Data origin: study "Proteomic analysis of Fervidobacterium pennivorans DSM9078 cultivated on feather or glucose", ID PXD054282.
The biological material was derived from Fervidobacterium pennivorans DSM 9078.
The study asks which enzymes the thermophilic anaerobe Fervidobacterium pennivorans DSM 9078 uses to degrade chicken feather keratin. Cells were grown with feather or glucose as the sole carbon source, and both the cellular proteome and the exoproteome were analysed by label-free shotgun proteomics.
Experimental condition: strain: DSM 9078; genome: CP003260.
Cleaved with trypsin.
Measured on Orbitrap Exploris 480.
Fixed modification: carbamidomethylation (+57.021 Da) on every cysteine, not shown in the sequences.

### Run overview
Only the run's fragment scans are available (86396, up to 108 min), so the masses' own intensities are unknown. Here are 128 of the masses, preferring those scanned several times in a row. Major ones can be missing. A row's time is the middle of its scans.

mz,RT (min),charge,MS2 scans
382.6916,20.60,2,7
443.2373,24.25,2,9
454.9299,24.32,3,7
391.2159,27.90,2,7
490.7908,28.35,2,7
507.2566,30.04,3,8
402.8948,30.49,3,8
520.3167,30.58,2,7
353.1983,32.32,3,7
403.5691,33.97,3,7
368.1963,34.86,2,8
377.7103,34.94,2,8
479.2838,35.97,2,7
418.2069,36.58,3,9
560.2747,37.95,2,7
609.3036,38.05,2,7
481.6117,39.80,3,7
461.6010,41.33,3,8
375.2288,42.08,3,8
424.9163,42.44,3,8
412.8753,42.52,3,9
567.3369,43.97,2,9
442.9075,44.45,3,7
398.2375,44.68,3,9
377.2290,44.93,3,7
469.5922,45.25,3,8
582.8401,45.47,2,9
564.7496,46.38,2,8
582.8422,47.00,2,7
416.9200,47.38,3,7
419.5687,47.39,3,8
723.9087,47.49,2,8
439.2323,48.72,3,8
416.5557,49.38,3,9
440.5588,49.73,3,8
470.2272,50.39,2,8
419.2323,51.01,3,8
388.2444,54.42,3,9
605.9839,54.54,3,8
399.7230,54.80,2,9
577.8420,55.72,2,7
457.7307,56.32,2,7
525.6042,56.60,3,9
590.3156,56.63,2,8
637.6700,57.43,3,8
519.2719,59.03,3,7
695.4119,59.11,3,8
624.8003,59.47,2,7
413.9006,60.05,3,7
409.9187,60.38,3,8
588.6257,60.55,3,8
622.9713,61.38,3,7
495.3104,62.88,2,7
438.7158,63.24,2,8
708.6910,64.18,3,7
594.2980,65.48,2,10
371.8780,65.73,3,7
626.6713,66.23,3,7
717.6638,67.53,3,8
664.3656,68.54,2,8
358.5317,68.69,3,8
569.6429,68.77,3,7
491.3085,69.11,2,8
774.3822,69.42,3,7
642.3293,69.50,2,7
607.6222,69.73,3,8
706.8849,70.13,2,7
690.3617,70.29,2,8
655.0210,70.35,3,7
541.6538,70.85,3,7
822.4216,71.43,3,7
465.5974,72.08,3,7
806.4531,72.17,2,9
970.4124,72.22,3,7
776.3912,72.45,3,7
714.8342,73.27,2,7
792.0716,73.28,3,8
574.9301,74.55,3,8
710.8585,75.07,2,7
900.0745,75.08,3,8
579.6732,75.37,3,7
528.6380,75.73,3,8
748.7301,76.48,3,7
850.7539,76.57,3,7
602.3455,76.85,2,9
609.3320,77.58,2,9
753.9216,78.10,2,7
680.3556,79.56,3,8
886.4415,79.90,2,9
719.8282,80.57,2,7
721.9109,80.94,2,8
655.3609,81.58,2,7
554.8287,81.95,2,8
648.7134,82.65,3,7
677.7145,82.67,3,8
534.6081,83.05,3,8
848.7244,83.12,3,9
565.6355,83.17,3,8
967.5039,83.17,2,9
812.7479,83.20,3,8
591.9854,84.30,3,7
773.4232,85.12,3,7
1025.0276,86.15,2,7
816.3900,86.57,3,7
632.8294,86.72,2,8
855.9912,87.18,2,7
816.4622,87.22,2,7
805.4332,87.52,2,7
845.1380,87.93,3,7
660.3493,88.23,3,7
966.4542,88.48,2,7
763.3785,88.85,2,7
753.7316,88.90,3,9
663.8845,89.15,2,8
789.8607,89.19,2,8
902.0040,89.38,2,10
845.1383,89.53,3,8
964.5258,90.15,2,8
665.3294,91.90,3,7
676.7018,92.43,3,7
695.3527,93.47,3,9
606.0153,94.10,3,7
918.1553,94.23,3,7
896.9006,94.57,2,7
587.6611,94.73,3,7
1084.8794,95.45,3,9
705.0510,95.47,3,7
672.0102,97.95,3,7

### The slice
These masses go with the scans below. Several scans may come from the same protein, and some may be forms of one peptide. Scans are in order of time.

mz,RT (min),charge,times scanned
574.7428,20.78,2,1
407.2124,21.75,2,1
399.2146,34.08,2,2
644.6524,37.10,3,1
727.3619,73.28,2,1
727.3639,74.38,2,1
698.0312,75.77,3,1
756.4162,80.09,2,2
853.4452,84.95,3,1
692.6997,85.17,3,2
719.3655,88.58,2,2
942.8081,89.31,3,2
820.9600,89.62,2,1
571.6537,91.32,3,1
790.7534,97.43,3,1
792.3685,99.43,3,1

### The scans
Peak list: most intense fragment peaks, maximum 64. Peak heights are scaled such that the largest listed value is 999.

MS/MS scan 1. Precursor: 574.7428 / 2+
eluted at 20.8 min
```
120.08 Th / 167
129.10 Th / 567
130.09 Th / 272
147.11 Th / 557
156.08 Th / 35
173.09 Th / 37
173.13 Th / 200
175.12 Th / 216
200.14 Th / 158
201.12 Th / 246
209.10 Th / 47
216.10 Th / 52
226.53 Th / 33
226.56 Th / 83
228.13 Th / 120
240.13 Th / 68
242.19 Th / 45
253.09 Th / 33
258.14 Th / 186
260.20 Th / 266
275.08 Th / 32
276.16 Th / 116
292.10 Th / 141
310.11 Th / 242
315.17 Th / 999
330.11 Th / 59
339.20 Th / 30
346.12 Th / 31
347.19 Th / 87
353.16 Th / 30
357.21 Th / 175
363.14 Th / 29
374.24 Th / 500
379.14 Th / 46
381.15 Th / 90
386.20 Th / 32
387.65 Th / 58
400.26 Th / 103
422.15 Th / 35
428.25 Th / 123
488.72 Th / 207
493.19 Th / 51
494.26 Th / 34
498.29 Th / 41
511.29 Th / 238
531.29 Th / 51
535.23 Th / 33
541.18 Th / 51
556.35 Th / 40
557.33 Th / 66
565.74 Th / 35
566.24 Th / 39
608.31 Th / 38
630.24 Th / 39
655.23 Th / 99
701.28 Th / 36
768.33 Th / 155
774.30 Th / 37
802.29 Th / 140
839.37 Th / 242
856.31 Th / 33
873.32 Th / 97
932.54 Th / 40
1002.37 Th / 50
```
Putative IDs:
#1 GDHACNFAEK 99%
Peak annotations:
immonium F: 120.08
y1-H2O: 129.10
y1-NH3: 130.09
y1: 147.11
y2-H2O: 258.14
y2: 276.16
b3-H2O: 292.10
b3: 310.11
ACN internal: 346.12
y3: 347.19
a4: 353.16
b4-H2O: 363.14
b4: 381.15
CNF internal: 422.15
y8++: 488.72
ACNF internal: 493.19
y4: 494.26
b5: 541.18
precursor-H2O++: 565.74
precursor-H2O++ isotope: 566.24
y5: 608.31
b6: 655.23
y6: 768.33
a7: 774.30
b7: 802.29
y7: 839.37
b8: 873.32
b9: 1002.37

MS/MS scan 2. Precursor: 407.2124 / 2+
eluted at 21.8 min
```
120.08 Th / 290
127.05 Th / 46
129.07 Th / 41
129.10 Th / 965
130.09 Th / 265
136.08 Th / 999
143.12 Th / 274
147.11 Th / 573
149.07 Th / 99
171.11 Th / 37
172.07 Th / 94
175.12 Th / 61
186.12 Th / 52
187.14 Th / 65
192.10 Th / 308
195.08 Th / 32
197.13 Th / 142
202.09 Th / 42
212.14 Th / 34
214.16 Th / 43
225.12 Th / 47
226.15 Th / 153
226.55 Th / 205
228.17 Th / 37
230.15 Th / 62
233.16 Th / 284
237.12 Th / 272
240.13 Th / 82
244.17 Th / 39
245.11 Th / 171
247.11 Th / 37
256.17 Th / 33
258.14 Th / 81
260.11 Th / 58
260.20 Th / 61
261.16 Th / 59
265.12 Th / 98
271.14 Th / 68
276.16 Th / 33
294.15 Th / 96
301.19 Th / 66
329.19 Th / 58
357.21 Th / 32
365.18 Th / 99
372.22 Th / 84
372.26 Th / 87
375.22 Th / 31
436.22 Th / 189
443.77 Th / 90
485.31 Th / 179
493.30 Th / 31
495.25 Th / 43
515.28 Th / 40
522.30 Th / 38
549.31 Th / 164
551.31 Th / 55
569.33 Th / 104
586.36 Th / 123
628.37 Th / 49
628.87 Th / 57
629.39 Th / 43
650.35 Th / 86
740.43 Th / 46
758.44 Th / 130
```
Putative IDs:
#1 YTIAAM[Oxidation]K 99%
Peak annotations:
y1-H2O: 129.10
y1-NH3: 130.09
immonium Y: 136.08
y1: 147.11
y2-CH4SO: 230.15
a2: 237.12
b2-H2O: 247.11
IAA internal: 256.17
b2: 265.12
y2: 294.15
y3-CH4SO: 301.19
TIAA internal: 357.21
y3: 365.18
y4: 436.22
y5-CH4SO: 485.31
y5: 549.31
y6-CH4SO: 586.36
y6: 650.35

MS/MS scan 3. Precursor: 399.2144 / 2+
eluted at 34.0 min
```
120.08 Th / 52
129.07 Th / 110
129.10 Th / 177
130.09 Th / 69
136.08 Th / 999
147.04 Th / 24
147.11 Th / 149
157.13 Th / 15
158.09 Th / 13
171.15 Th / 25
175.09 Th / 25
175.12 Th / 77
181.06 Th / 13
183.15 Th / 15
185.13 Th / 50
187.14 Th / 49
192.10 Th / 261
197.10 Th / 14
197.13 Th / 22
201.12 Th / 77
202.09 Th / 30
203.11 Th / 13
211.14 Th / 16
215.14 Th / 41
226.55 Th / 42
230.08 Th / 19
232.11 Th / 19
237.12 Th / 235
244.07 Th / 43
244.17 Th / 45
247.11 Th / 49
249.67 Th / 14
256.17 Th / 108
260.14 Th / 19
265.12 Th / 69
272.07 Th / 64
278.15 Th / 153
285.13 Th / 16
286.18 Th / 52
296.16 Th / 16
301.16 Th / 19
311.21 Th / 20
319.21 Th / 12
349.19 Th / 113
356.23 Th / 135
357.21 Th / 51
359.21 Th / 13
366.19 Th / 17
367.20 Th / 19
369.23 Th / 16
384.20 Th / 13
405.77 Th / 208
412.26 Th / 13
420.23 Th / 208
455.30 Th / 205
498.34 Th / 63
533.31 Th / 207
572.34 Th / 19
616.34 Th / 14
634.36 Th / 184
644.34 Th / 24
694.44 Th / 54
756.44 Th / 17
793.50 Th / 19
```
Compared with scan 2, this peptide measures about 16.00 Da lighter. The peaks in common include scan 2's b2 and y1. Shifted by that mass: that scan's y2 to 278.15, y3 to 349.19, y4 to 420.23, y5 to 533.31, y6 to 634.36.
Putative IDs:
#1 YTIAAMK 99%
Peak annotations:
y1-H2O: 129.10
y1-NH3: 130.09
immonium Y: 136.08
y1: 147.11
IA-CO internal: 157.13
IA internal: 185.13
TI-CO internal: 187.14
TI-H2O internal: 197.13
TI internal: 215.14
a2: 237.12
b2-H2O: 247.11
IAA internal: 256.17
y2-H2O: 260.14
b2: 265.12
y2: 278.15
TIA internal: 286.18
y3: 349.19
y4: 420.23
y5: 533.31
y6: 634.36

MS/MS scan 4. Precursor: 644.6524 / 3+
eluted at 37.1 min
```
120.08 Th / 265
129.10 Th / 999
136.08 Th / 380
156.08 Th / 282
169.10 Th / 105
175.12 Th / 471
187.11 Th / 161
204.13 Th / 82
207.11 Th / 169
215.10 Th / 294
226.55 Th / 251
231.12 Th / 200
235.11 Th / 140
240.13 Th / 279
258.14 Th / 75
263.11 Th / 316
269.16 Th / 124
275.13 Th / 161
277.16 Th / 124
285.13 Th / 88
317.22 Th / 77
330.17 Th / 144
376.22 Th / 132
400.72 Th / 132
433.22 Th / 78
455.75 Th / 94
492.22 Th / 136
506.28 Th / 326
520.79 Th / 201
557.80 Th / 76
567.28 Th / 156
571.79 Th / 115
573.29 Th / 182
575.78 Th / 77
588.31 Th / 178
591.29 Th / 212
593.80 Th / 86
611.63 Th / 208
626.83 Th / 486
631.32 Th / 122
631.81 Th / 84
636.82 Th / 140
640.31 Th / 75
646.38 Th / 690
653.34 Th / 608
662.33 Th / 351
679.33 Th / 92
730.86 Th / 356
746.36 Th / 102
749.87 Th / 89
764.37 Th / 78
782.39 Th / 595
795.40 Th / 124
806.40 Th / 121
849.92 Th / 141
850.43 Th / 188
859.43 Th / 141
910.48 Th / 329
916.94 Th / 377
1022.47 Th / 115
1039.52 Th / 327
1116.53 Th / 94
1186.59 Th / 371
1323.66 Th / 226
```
Putative IDs:
#1 VDEKHHFEKEFSMLR 99%
Peak annotations:
immonium F: 120.08
y1: 175.12
a2: 187.11
FS-CO internal: 207.11
b2: 215.10
FS internal: 235.11
EK-H2O internal: 240.13
EK internal: 258.14
HH internal: 275.13
HF internal: 285.13
y7++: 455.75
y4: 506.28
y13+++: 573.29
b9++: 575.78
b5-H2O: 591.29
y9++: 593.80
y14+++: 611.63
b10++: 640.31
y5: 653.34
y10++: 662.33
y11++: 730.86
b6: 746.36
y6-H2O: 764.37
y6: 782.39
y13-H2O++: 850.43
y13++: 859.43
y7: 910.48
y14++: 916.94
b8: 1022.47
y8: 1039.52
y9: 1186.59
y10: 1323.66

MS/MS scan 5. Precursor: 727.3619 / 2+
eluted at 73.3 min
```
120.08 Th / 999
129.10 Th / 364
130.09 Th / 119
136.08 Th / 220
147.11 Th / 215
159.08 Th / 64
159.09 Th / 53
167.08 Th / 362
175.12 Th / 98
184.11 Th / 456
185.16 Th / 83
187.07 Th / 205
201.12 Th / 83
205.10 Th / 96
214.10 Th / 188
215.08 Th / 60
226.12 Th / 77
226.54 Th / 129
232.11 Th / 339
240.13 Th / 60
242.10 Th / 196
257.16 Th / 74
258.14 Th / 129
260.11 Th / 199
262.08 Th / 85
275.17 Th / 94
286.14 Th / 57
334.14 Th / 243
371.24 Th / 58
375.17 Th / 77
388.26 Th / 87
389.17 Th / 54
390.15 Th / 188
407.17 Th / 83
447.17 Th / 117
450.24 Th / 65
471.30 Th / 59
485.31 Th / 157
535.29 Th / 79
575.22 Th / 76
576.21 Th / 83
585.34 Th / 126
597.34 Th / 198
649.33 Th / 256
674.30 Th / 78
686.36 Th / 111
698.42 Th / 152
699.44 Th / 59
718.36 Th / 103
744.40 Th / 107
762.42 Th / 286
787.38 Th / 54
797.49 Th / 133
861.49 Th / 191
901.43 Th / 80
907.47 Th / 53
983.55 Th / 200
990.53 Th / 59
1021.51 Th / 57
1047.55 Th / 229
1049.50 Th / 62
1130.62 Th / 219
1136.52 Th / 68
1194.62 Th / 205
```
Putative IDs:
#1 QMFGEVINM[Oxidation]LQK 99%
Peak annotations:
immonium F: 120.08
y1-H2O: 129.10
y1-NH3: 130.09
y1: 147.11
GE-CO internal: 159.08
GE internal: 187.07
FG internal: 205.10
a2: 232.11
b2-H2O: 242.10
y2-H2O: 257.16
y2-NH3: 258.14
b2: 260.11
NM[Oxidation] internal: 262.08
y2: 275.17
GEV internal: 286.14
FGE internal: 334.14
INM[Oxidation] internal: 375.17
y3: 388.26
b3-NH3: 390.15
b3: 407.17
b4-NH3: 447.17
y4: 535.29
b5-H2O: 575.22
b5-NH3: 576.21
y5: 649.33
b6-H2O: 674.30
y6-CH4SO: 698.42
precursor-H2O++: 718.36
y6: 762.42
b7-H2O: 787.38
y7-CH4SO: 797.49
y7: 861.49
b8-H2O: 901.43
y9-CH4SO: 983.55
y8: 990.53
y9: 1047.55
y10-CH4SO: 1130.62
y10: 1194.62

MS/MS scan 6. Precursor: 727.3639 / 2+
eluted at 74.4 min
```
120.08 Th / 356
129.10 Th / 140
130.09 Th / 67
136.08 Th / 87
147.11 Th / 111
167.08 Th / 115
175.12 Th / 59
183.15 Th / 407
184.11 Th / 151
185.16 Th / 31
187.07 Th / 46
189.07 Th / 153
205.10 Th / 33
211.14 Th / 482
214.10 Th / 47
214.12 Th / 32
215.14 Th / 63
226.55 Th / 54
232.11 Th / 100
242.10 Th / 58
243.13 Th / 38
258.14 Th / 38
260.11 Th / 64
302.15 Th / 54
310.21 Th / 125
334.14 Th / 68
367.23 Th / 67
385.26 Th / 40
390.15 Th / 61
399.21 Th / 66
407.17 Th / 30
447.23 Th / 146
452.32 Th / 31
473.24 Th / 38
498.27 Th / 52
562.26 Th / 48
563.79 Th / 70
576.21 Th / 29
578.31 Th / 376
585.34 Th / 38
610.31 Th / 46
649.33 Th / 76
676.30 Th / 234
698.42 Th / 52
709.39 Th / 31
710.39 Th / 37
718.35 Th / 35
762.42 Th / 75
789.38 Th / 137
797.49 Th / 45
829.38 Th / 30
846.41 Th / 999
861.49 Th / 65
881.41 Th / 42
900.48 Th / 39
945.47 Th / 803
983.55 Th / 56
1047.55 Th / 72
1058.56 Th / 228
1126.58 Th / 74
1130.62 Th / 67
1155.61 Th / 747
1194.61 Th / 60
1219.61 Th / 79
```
Same precursor as scan 5. The peaks in common include scan 5's b2, b3, y1, y5, y6, y7, y9 and y10.
Putative IDs:
#1 QMFGEVINM[Oxidation]LQK 99%
Peak annotations:
immonium F: 120.08
y1-H2O: 129.10
y1-NH3: 130.09
y1: 147.11
a2: 232.11
b2-H2O: 242.10
y2-NH3: 258.14
b2: 260.11
b3-NH3: 390.15
b3: 407.17
b5-NH3: 576.21
y5-CH4SO: 585.34
y5: 649.33
y6-CH4SO: 698.42
precursor-H2O++: 718.35
y6: 762.42
y7-CH4SO: 797.49
y7: 861.49
y9-CH4SO: 983.55
y9: 1047.55
y10-CH4SO: 1130.62
y10: 1194.61

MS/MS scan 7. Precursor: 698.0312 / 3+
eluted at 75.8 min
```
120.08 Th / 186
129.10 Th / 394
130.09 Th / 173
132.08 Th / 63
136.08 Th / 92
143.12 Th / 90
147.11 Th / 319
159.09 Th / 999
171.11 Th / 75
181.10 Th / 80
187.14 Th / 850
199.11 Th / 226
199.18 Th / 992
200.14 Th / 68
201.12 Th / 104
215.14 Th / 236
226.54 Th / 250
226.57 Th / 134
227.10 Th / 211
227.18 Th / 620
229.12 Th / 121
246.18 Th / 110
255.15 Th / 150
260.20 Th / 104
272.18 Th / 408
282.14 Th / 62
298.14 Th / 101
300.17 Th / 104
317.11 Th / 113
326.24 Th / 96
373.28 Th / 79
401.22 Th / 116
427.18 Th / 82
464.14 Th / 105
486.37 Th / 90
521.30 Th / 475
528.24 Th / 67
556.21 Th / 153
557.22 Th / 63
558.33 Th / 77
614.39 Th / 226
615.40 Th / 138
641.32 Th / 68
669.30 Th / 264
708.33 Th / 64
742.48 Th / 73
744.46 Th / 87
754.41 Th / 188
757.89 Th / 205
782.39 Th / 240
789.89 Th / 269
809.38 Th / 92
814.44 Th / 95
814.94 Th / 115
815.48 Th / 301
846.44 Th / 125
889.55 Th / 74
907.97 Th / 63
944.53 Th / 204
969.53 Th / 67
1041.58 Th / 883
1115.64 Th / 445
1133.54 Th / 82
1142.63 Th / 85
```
Putative IDs:
#1 TLWISDNM[Oxidation]PEFKPSALVK 99%
Peak annotations:
immonium F: 120.08
y1-H2O: 129.10
y1-NH3: 130.09
y1: 147.11
immonium W: 159.09
a2: 187.14
b2: 215.14
y2: 246.18
SDN internal: 317.11
b3: 401.22
SDNM[Oxidation] internal: 464.14
y10++: 558.33
y6: 614.39
y7: 742.48
y14-CH4SO++: 757.89
y14++: 789.89
y15++: 846.44
y8: 889.55
y10: 1115.64

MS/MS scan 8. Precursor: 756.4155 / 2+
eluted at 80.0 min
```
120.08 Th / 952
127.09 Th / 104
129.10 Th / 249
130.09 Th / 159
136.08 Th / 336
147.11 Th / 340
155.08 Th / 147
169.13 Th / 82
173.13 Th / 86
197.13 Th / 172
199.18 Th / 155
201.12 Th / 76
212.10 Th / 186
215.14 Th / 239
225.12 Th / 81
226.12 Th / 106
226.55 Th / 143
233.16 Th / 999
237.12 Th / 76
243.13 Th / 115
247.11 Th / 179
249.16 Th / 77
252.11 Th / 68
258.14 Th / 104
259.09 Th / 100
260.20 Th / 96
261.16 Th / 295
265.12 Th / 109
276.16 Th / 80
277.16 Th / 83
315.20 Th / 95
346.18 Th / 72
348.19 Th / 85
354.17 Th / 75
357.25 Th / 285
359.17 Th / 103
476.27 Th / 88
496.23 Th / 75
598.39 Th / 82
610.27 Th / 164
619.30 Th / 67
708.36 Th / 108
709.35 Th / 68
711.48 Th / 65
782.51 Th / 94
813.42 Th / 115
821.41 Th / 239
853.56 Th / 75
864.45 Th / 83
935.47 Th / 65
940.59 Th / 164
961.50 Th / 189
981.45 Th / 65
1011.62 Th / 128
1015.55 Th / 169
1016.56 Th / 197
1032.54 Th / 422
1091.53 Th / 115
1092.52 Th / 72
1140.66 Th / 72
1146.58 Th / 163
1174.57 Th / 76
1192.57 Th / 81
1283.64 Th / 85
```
Putative IDs:
#1 ELEEASAALGALPLK 99%
Peak annotations:
y1-H2O: 129.10
y1-NH3: 130.09
y1: 147.11
a2: 215.14
b2-H2O: 225.12
b2: 243.13
y2: 260.20
b3-H2O: 354.17
y3: 357.25
y6: 598.39
y7: 711.48
y8: 782.51
y10: 940.59
y11: 1011.62
y12: 1140.66
Probably mixed in: FIYTVPNFHNPAGVTMSLEK (3+), giving b2 261.16, y2 276.16, y4 476.27, y6 708.36, y8 864.45, y10 1032.54, y11 1146.58, y12 1283.64

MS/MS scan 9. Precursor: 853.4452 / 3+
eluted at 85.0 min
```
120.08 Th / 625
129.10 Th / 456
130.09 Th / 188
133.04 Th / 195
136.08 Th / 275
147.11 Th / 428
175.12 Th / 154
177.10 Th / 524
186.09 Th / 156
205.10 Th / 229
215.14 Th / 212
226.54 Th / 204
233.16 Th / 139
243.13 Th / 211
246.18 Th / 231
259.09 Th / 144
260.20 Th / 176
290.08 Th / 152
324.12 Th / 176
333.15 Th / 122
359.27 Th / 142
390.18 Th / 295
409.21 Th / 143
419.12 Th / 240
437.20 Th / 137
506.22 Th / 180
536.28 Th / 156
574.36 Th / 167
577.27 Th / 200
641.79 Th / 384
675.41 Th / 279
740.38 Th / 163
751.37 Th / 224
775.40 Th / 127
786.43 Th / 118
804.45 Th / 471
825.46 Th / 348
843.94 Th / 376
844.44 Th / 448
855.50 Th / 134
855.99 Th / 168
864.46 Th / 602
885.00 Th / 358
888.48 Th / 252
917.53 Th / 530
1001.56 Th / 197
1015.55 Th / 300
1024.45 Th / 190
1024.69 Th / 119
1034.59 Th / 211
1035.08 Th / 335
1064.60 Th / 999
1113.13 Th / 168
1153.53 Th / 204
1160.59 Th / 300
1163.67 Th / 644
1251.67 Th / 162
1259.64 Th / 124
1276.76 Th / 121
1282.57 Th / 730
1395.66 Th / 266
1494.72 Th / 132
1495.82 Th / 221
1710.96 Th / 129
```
Putative IDs:
#1 VADHLTNICEEIVFIETGKELK 99%
Peak annotations:
immonium F: 120.08
y1-H2O: 129.10
y1-NH3: 130.09
immonium C(cam): 133.04
y1: 147.11
LT internal: 215.14
EI internal: 243.13
EE internal: 259.09
y2: 260.20
CE internal: 290.08
CEE internal: 419.12
b5: 536.28
y5: 574.36
b10++: 577.27
b11++: 641.79
y6: 675.41
b7: 751.37
y7-H2O: 786.43
y7: 804.45
b8: 864.46
y8: 917.53
y9: 1064.60
b10: 1153.53
y10: 1163.67
y11: 1276.76
b11: 1282.57
b12: 1395.66
b13: 1494.72

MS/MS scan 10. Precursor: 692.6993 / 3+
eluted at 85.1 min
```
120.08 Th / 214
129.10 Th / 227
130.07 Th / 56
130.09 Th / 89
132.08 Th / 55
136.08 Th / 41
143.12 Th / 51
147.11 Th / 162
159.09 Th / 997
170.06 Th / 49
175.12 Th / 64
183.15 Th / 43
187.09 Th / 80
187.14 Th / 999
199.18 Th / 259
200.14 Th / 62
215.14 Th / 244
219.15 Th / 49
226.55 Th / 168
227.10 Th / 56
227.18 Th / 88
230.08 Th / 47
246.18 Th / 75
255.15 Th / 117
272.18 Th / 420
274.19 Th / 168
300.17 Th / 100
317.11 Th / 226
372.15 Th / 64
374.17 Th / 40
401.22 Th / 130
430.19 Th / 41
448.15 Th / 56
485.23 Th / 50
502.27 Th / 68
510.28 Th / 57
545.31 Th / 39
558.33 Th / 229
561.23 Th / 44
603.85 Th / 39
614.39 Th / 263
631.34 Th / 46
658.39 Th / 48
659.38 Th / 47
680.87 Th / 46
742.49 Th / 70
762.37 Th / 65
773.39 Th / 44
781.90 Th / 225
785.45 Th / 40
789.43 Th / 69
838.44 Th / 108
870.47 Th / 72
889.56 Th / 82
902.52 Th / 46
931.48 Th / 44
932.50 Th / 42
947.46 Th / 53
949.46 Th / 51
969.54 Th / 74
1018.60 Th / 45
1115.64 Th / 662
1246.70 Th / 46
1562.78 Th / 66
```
Against scan 7, this peptide measures about 16.00 Da lighter. Recurring here: scan 7's b3, y1, y2, y6, y7, y8, y10 and y10++. Moved by the same mass, divided by the ion's charge: that scan's y14++ to 781.90, y15++ to 838.44.
Putative IDs:
#1 TLWISDNMPEFKPSALVK 99%
Peak annotations:
immonium F: 120.08
y1-H2O: 129.10
y1-NH3: 130.09
y1: 147.11
immonium W: 159.09
a2: 187.14
b2: 215.14
PE internal: 227.10
DN internal: 230.08
y2: 246.18
LW-CO internal: 272.18
LW internal: 300.17
SDN internal: 317.11
PEF internal: 374.17
b3: 401.22
ISDN internal: 430.19
SDNM internal: 448.15
PEFK internal: 502.27
y10++: 558.33
y6: 614.39
y12++: 680.87
y7: 742.49
y14-NH3++: 773.39
y14++: 781.90
y15++: 838.44
y8: 889.56
y16++: 931.48
y9: 1018.60
y10: 1115.64
y14: 1562.78

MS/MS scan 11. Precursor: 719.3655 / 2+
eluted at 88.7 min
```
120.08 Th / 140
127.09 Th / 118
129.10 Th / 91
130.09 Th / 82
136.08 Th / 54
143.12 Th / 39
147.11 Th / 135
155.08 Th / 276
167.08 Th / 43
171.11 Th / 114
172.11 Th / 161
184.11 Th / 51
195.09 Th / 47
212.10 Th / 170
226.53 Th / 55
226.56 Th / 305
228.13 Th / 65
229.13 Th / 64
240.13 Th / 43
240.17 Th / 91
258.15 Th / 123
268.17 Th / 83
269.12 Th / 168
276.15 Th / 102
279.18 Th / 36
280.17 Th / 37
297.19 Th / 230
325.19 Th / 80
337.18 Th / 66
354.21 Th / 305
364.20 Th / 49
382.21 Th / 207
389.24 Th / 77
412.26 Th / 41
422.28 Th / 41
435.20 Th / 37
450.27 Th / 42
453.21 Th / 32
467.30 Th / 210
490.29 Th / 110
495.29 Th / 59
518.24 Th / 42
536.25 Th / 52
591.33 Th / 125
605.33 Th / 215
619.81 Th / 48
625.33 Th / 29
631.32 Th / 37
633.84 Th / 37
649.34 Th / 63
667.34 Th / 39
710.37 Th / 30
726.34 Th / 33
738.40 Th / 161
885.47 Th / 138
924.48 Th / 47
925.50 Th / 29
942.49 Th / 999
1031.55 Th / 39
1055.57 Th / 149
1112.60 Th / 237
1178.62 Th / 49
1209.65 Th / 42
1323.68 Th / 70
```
Compared with scan 5, this peptide measures about 15.99 Da lighter. Recurring here: that scan's y1. Shifted by that mass: scan 5's y9 to 1031.55, y10 to 1178.62.
Putative IDs:
#1 QMFGEVINMLQK 90%
Peak annotations:
immonium F: 120.08
y1-H2O: 129.10
y1-NH3: 130.09
y1: 147.11
y2-NH3: 258.15
y9: 1031.55
y10: 1178.62

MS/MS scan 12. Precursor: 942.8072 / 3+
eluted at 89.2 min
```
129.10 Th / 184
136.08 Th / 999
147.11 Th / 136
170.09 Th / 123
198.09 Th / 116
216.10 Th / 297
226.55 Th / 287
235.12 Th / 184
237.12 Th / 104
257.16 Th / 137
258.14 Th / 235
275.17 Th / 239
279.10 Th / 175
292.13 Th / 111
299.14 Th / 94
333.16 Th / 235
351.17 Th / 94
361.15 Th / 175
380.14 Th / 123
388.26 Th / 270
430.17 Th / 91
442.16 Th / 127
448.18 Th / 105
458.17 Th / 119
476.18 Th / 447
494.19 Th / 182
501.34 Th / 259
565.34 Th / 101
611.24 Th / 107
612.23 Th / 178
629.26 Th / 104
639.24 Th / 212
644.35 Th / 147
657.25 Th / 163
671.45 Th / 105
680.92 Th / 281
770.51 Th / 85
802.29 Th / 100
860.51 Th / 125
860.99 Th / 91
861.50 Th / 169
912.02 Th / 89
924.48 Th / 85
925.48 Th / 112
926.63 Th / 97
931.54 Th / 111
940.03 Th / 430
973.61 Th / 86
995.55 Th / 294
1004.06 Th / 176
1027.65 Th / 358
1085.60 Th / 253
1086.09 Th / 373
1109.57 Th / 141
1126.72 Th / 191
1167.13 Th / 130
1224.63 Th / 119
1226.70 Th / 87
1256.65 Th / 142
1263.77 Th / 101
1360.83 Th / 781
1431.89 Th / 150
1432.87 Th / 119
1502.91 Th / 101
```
Putative IDs: none found

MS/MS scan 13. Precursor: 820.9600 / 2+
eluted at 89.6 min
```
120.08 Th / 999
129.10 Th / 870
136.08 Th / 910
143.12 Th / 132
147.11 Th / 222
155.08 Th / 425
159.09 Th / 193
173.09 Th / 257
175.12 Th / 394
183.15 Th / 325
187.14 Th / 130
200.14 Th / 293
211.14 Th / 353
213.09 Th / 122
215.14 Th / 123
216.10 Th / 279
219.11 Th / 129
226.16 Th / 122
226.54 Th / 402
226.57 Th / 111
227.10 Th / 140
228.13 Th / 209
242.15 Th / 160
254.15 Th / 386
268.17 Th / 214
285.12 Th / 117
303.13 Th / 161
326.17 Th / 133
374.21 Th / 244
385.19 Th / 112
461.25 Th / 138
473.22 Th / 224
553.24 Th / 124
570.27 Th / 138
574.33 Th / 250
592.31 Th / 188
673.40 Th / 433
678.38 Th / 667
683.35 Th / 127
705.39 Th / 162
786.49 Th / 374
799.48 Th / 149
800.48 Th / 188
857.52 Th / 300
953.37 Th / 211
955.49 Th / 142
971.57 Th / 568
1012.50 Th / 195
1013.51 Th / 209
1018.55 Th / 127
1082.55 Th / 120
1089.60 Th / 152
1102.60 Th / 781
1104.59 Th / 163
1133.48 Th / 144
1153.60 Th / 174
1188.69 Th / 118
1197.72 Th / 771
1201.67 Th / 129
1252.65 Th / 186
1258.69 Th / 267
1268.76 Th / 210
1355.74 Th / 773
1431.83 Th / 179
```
Putative IDs:
#1 ATLPGVMNAIVLTANR 99%
Peak annotations:
b2-H2O: 155.08
b2: 173.09
y1: 175.12
PGV internal: 254.15
b3-H2O: 268.17
PGVM internal: 385.19
y4: 461.25
PGVMNA internal: 570.27
y5: 574.33
y6: 673.40
y13++: 678.38
y7: 786.49
y8: 857.52
y9: 971.57
y10: 1102.60
y11: 1201.67
y12: 1258.69
y13: 1355.74

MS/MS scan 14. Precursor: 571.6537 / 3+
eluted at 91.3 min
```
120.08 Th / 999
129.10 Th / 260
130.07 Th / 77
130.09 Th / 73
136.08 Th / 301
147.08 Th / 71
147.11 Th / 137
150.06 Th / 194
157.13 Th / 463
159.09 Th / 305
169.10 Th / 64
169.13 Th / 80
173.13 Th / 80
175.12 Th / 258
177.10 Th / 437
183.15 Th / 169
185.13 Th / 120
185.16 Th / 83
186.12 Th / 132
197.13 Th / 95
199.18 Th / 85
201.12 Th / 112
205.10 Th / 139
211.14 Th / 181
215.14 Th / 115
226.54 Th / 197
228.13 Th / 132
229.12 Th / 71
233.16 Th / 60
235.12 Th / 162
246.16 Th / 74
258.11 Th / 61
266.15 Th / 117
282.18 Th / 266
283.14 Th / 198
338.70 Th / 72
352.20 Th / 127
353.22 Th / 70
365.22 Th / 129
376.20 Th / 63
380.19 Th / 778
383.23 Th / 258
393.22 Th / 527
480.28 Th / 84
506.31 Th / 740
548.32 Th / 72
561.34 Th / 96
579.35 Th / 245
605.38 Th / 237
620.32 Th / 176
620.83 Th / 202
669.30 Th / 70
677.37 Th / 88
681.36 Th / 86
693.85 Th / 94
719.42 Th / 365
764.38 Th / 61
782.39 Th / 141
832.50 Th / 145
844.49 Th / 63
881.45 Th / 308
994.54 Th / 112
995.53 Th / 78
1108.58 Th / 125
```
Putative IDs:
#1 GFEPHTLVLNVLFAR 99%
Peak annotations:
immonium F: 120.08
y1: 175.12
a2: 177.10
TL-H2O internal: 197.13
b2: 205.10
TL internal: 215.14
LN internal: 228.13
PH internal: 235.12
y2: 246.16
HTL internal: 352.20
y3-NH3: 376.20
y3: 393.22
y4: 506.31
PHTLV internal: 548.32
y5: 605.38
b6: 669.30
y6: 719.42
b7-H2O: 764.38
b7: 782.39
y7: 832.50
b8: 881.45
b9: 994.54
b10: 1108.58

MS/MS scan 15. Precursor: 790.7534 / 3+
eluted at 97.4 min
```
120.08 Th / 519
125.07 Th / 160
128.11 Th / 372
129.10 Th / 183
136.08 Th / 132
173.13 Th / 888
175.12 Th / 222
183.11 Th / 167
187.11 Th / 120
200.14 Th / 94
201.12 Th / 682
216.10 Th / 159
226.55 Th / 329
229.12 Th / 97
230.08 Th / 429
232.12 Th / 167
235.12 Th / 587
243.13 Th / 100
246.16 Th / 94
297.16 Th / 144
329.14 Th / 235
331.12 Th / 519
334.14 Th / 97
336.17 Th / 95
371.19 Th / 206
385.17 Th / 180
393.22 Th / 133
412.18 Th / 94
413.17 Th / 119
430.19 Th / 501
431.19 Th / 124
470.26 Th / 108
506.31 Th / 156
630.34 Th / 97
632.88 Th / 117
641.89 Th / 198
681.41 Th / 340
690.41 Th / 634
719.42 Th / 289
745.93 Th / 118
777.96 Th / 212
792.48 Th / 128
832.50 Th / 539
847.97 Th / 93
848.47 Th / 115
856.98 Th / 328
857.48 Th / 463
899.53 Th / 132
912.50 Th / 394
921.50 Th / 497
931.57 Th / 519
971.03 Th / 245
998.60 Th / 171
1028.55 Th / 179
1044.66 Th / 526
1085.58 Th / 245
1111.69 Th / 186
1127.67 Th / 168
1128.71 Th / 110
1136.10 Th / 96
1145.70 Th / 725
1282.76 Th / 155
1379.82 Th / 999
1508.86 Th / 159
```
Against scan 14, the neutral mass is about 657.30 Da heavier. Shared peaks include scan 14's y1, y2, y3, y4, y6 and y7.
Putative IDs:
#1 VTNDVEGFEPHTLVLNVLFAR 99%
Peak annotations:
immonium F: 120.08
a2: 173.13
y1: 175.12
b2-H2O: 183.11
b2: 201.12
TN internal: 216.10
VE internal: 229.12
ND internal: 230.08
PH internal: 235.12
y2: 246.16
b3-H2O: 297.16
NDV internal: 329.14
TND internal: 331.12
EGF internal: 334.14
PHT internal: 336.17
y3: 393.22
b4-H2O: 412.18
b4-NH3: 413.17
b4: 430.19
y4: 506.31
y11-H2O++: 632.88
y11++: 641.89
y12-H2O++: 681.41
y12++: 690.41
y6: 719.42
y13-H2O++: 745.93
y7: 832.50
y15-H2O++: 847.97
y15-H2O++ isotope: 848.47
y15++: 856.98
y15++ isotope: 857.48
y16-H2O++: 912.50
y16++: 921.50
y8: 931.57
y17++: 971.03
y18++: 1028.55
y9: 1044.66
y19++: 1085.58
y20++: 1136.10
y10: 1145.70
y11: 1282.76
y12: 1379.82
y13: 1508.86
Probably mixed in: IEQVIVNLLNNAIK (2+), giving b2 243.13, b3 371.19, b4 470.26, y8 899.53, y9 998.60, y10 1111.69

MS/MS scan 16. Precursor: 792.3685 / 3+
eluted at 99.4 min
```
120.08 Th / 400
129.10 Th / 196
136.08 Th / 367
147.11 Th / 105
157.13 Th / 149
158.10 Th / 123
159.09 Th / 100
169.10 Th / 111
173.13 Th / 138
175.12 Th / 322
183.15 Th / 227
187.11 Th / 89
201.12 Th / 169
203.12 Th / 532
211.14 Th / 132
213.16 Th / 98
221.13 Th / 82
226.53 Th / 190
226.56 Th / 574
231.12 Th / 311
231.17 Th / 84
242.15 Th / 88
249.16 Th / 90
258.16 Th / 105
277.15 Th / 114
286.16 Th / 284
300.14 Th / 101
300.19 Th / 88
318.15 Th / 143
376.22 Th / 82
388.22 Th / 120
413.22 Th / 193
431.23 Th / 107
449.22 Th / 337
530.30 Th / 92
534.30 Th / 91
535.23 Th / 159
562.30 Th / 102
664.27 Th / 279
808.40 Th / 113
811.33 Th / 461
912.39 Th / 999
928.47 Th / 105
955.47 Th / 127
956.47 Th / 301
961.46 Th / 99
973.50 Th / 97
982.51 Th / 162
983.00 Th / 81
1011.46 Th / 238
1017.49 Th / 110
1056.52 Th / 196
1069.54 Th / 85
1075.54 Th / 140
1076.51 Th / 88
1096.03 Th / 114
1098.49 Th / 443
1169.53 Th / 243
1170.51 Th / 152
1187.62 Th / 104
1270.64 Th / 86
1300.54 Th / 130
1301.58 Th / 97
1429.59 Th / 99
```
Putative IDs:
#1 MVSLVTDSIEMASVTFENMDR 99%
Peak annotations:
immonium F: 120.08
VS-H2O internal: 169.10
SL-CO internal: 173.13
y1: 175.12
VS internal: 187.11
SL internal: 201.12
a2: 203.12
LV internal: 213.16
b2: 231.12
b3-H2O: 300.14
VSL internal: 300.19
b3: 318.15
b4-H2O: 413.22
b4: 431.23
b5: 530.30
y4: 535.23
y5: 664.27
y6: 811.33
y7: 912.39
b9-H2O: 928.47
y8: 1011.46
b10: 1075.54
y9: 1098.49
y10: 1169.53
y11: 1300.54
y12: 1429.59

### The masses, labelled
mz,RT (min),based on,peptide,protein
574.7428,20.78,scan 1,GDHACNFAEK,Phosphate-specific transport system accessory protein PhoU (H9UEA8)
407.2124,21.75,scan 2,YTIAAM[Oxidation]K,Phosphate-specific transport system accessory protein PhoU (H9UEA8)
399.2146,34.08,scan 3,YTIAAMK,Phosphate-specific transport system accessory protein PhoU (H9UEA8)
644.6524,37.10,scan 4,VDEKHHFEKEFSMLR,Phosphate-specific transport system accessory protein PhoU (H9UEA8)
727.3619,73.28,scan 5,QMFGEVINM[Oxidation]LQK,Phosphate-specific transport system accessory protein PhoU (H9UEA8)
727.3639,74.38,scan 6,QMFGEVINM[Oxidation]LQK,Phosphate-specific transport system accessory protein PhoU (H9UEA8)
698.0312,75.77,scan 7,TLWISDNM[Oxidation]PEFKPSALVK,Phosphate-specific transport system accessory protein PhoU (H9UEA8)
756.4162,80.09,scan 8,ELEEASAALGALPLK,"Phosphate ABC transporter membrane protein 1, PhoT family (H9UEA5)"
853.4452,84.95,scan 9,VADHLTNICEEIVFIETGKELK,Phosphate-specific transport system accessory protein PhoU (H9UEA8)
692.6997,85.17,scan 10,TLWISDNMPEFKPSALVK,Phosphate-specific transport system accessory protein PhoU (H9UEA8)
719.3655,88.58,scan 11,QMFGEVINMLQK,Phosphate-specific transport system accessory protein PhoU (H9UEA8)
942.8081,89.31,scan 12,unknown,-
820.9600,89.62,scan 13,ATLPGVMNAIVLTANR,"Phosphate ABC transporter membrane protein 1, PhoT family (H9UEA5)"
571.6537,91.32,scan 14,GFEPHTLVLNVLFAR,Phosphate-specific transport system accessory protein PhoU (H9UEA8)
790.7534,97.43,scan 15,VTNDVEGFEPHTLVLNVLFAR,Phosphate-specific transport system accessory protein PhoU (H9UEA8)
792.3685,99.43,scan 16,MVSLVTDSIEMASVTFENMDR,Phosphate-specific transport system accessory protein PhoU (H9UEA8)

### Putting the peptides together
- Scans 1, 2, 3, 4, 5, 6, 7, 9, 10, 11, 14, 15 and 16: 9 peptides of Phosphate-specific transport system accessory protein PhoU (Ferpe_1798, H9UEA8). These scans cover residues 2-16, 22-42, 82-88, 97-136, 166-186 and 191-212 of its 215 residues.
- Scans 8 and 13: 2 peptides of Phosphate ABC transporter membrane protein 1, PhoT family (Ferpe_1795, H9UEA5). These scans cover residues 172-186 and 195-210 of its 287 residues.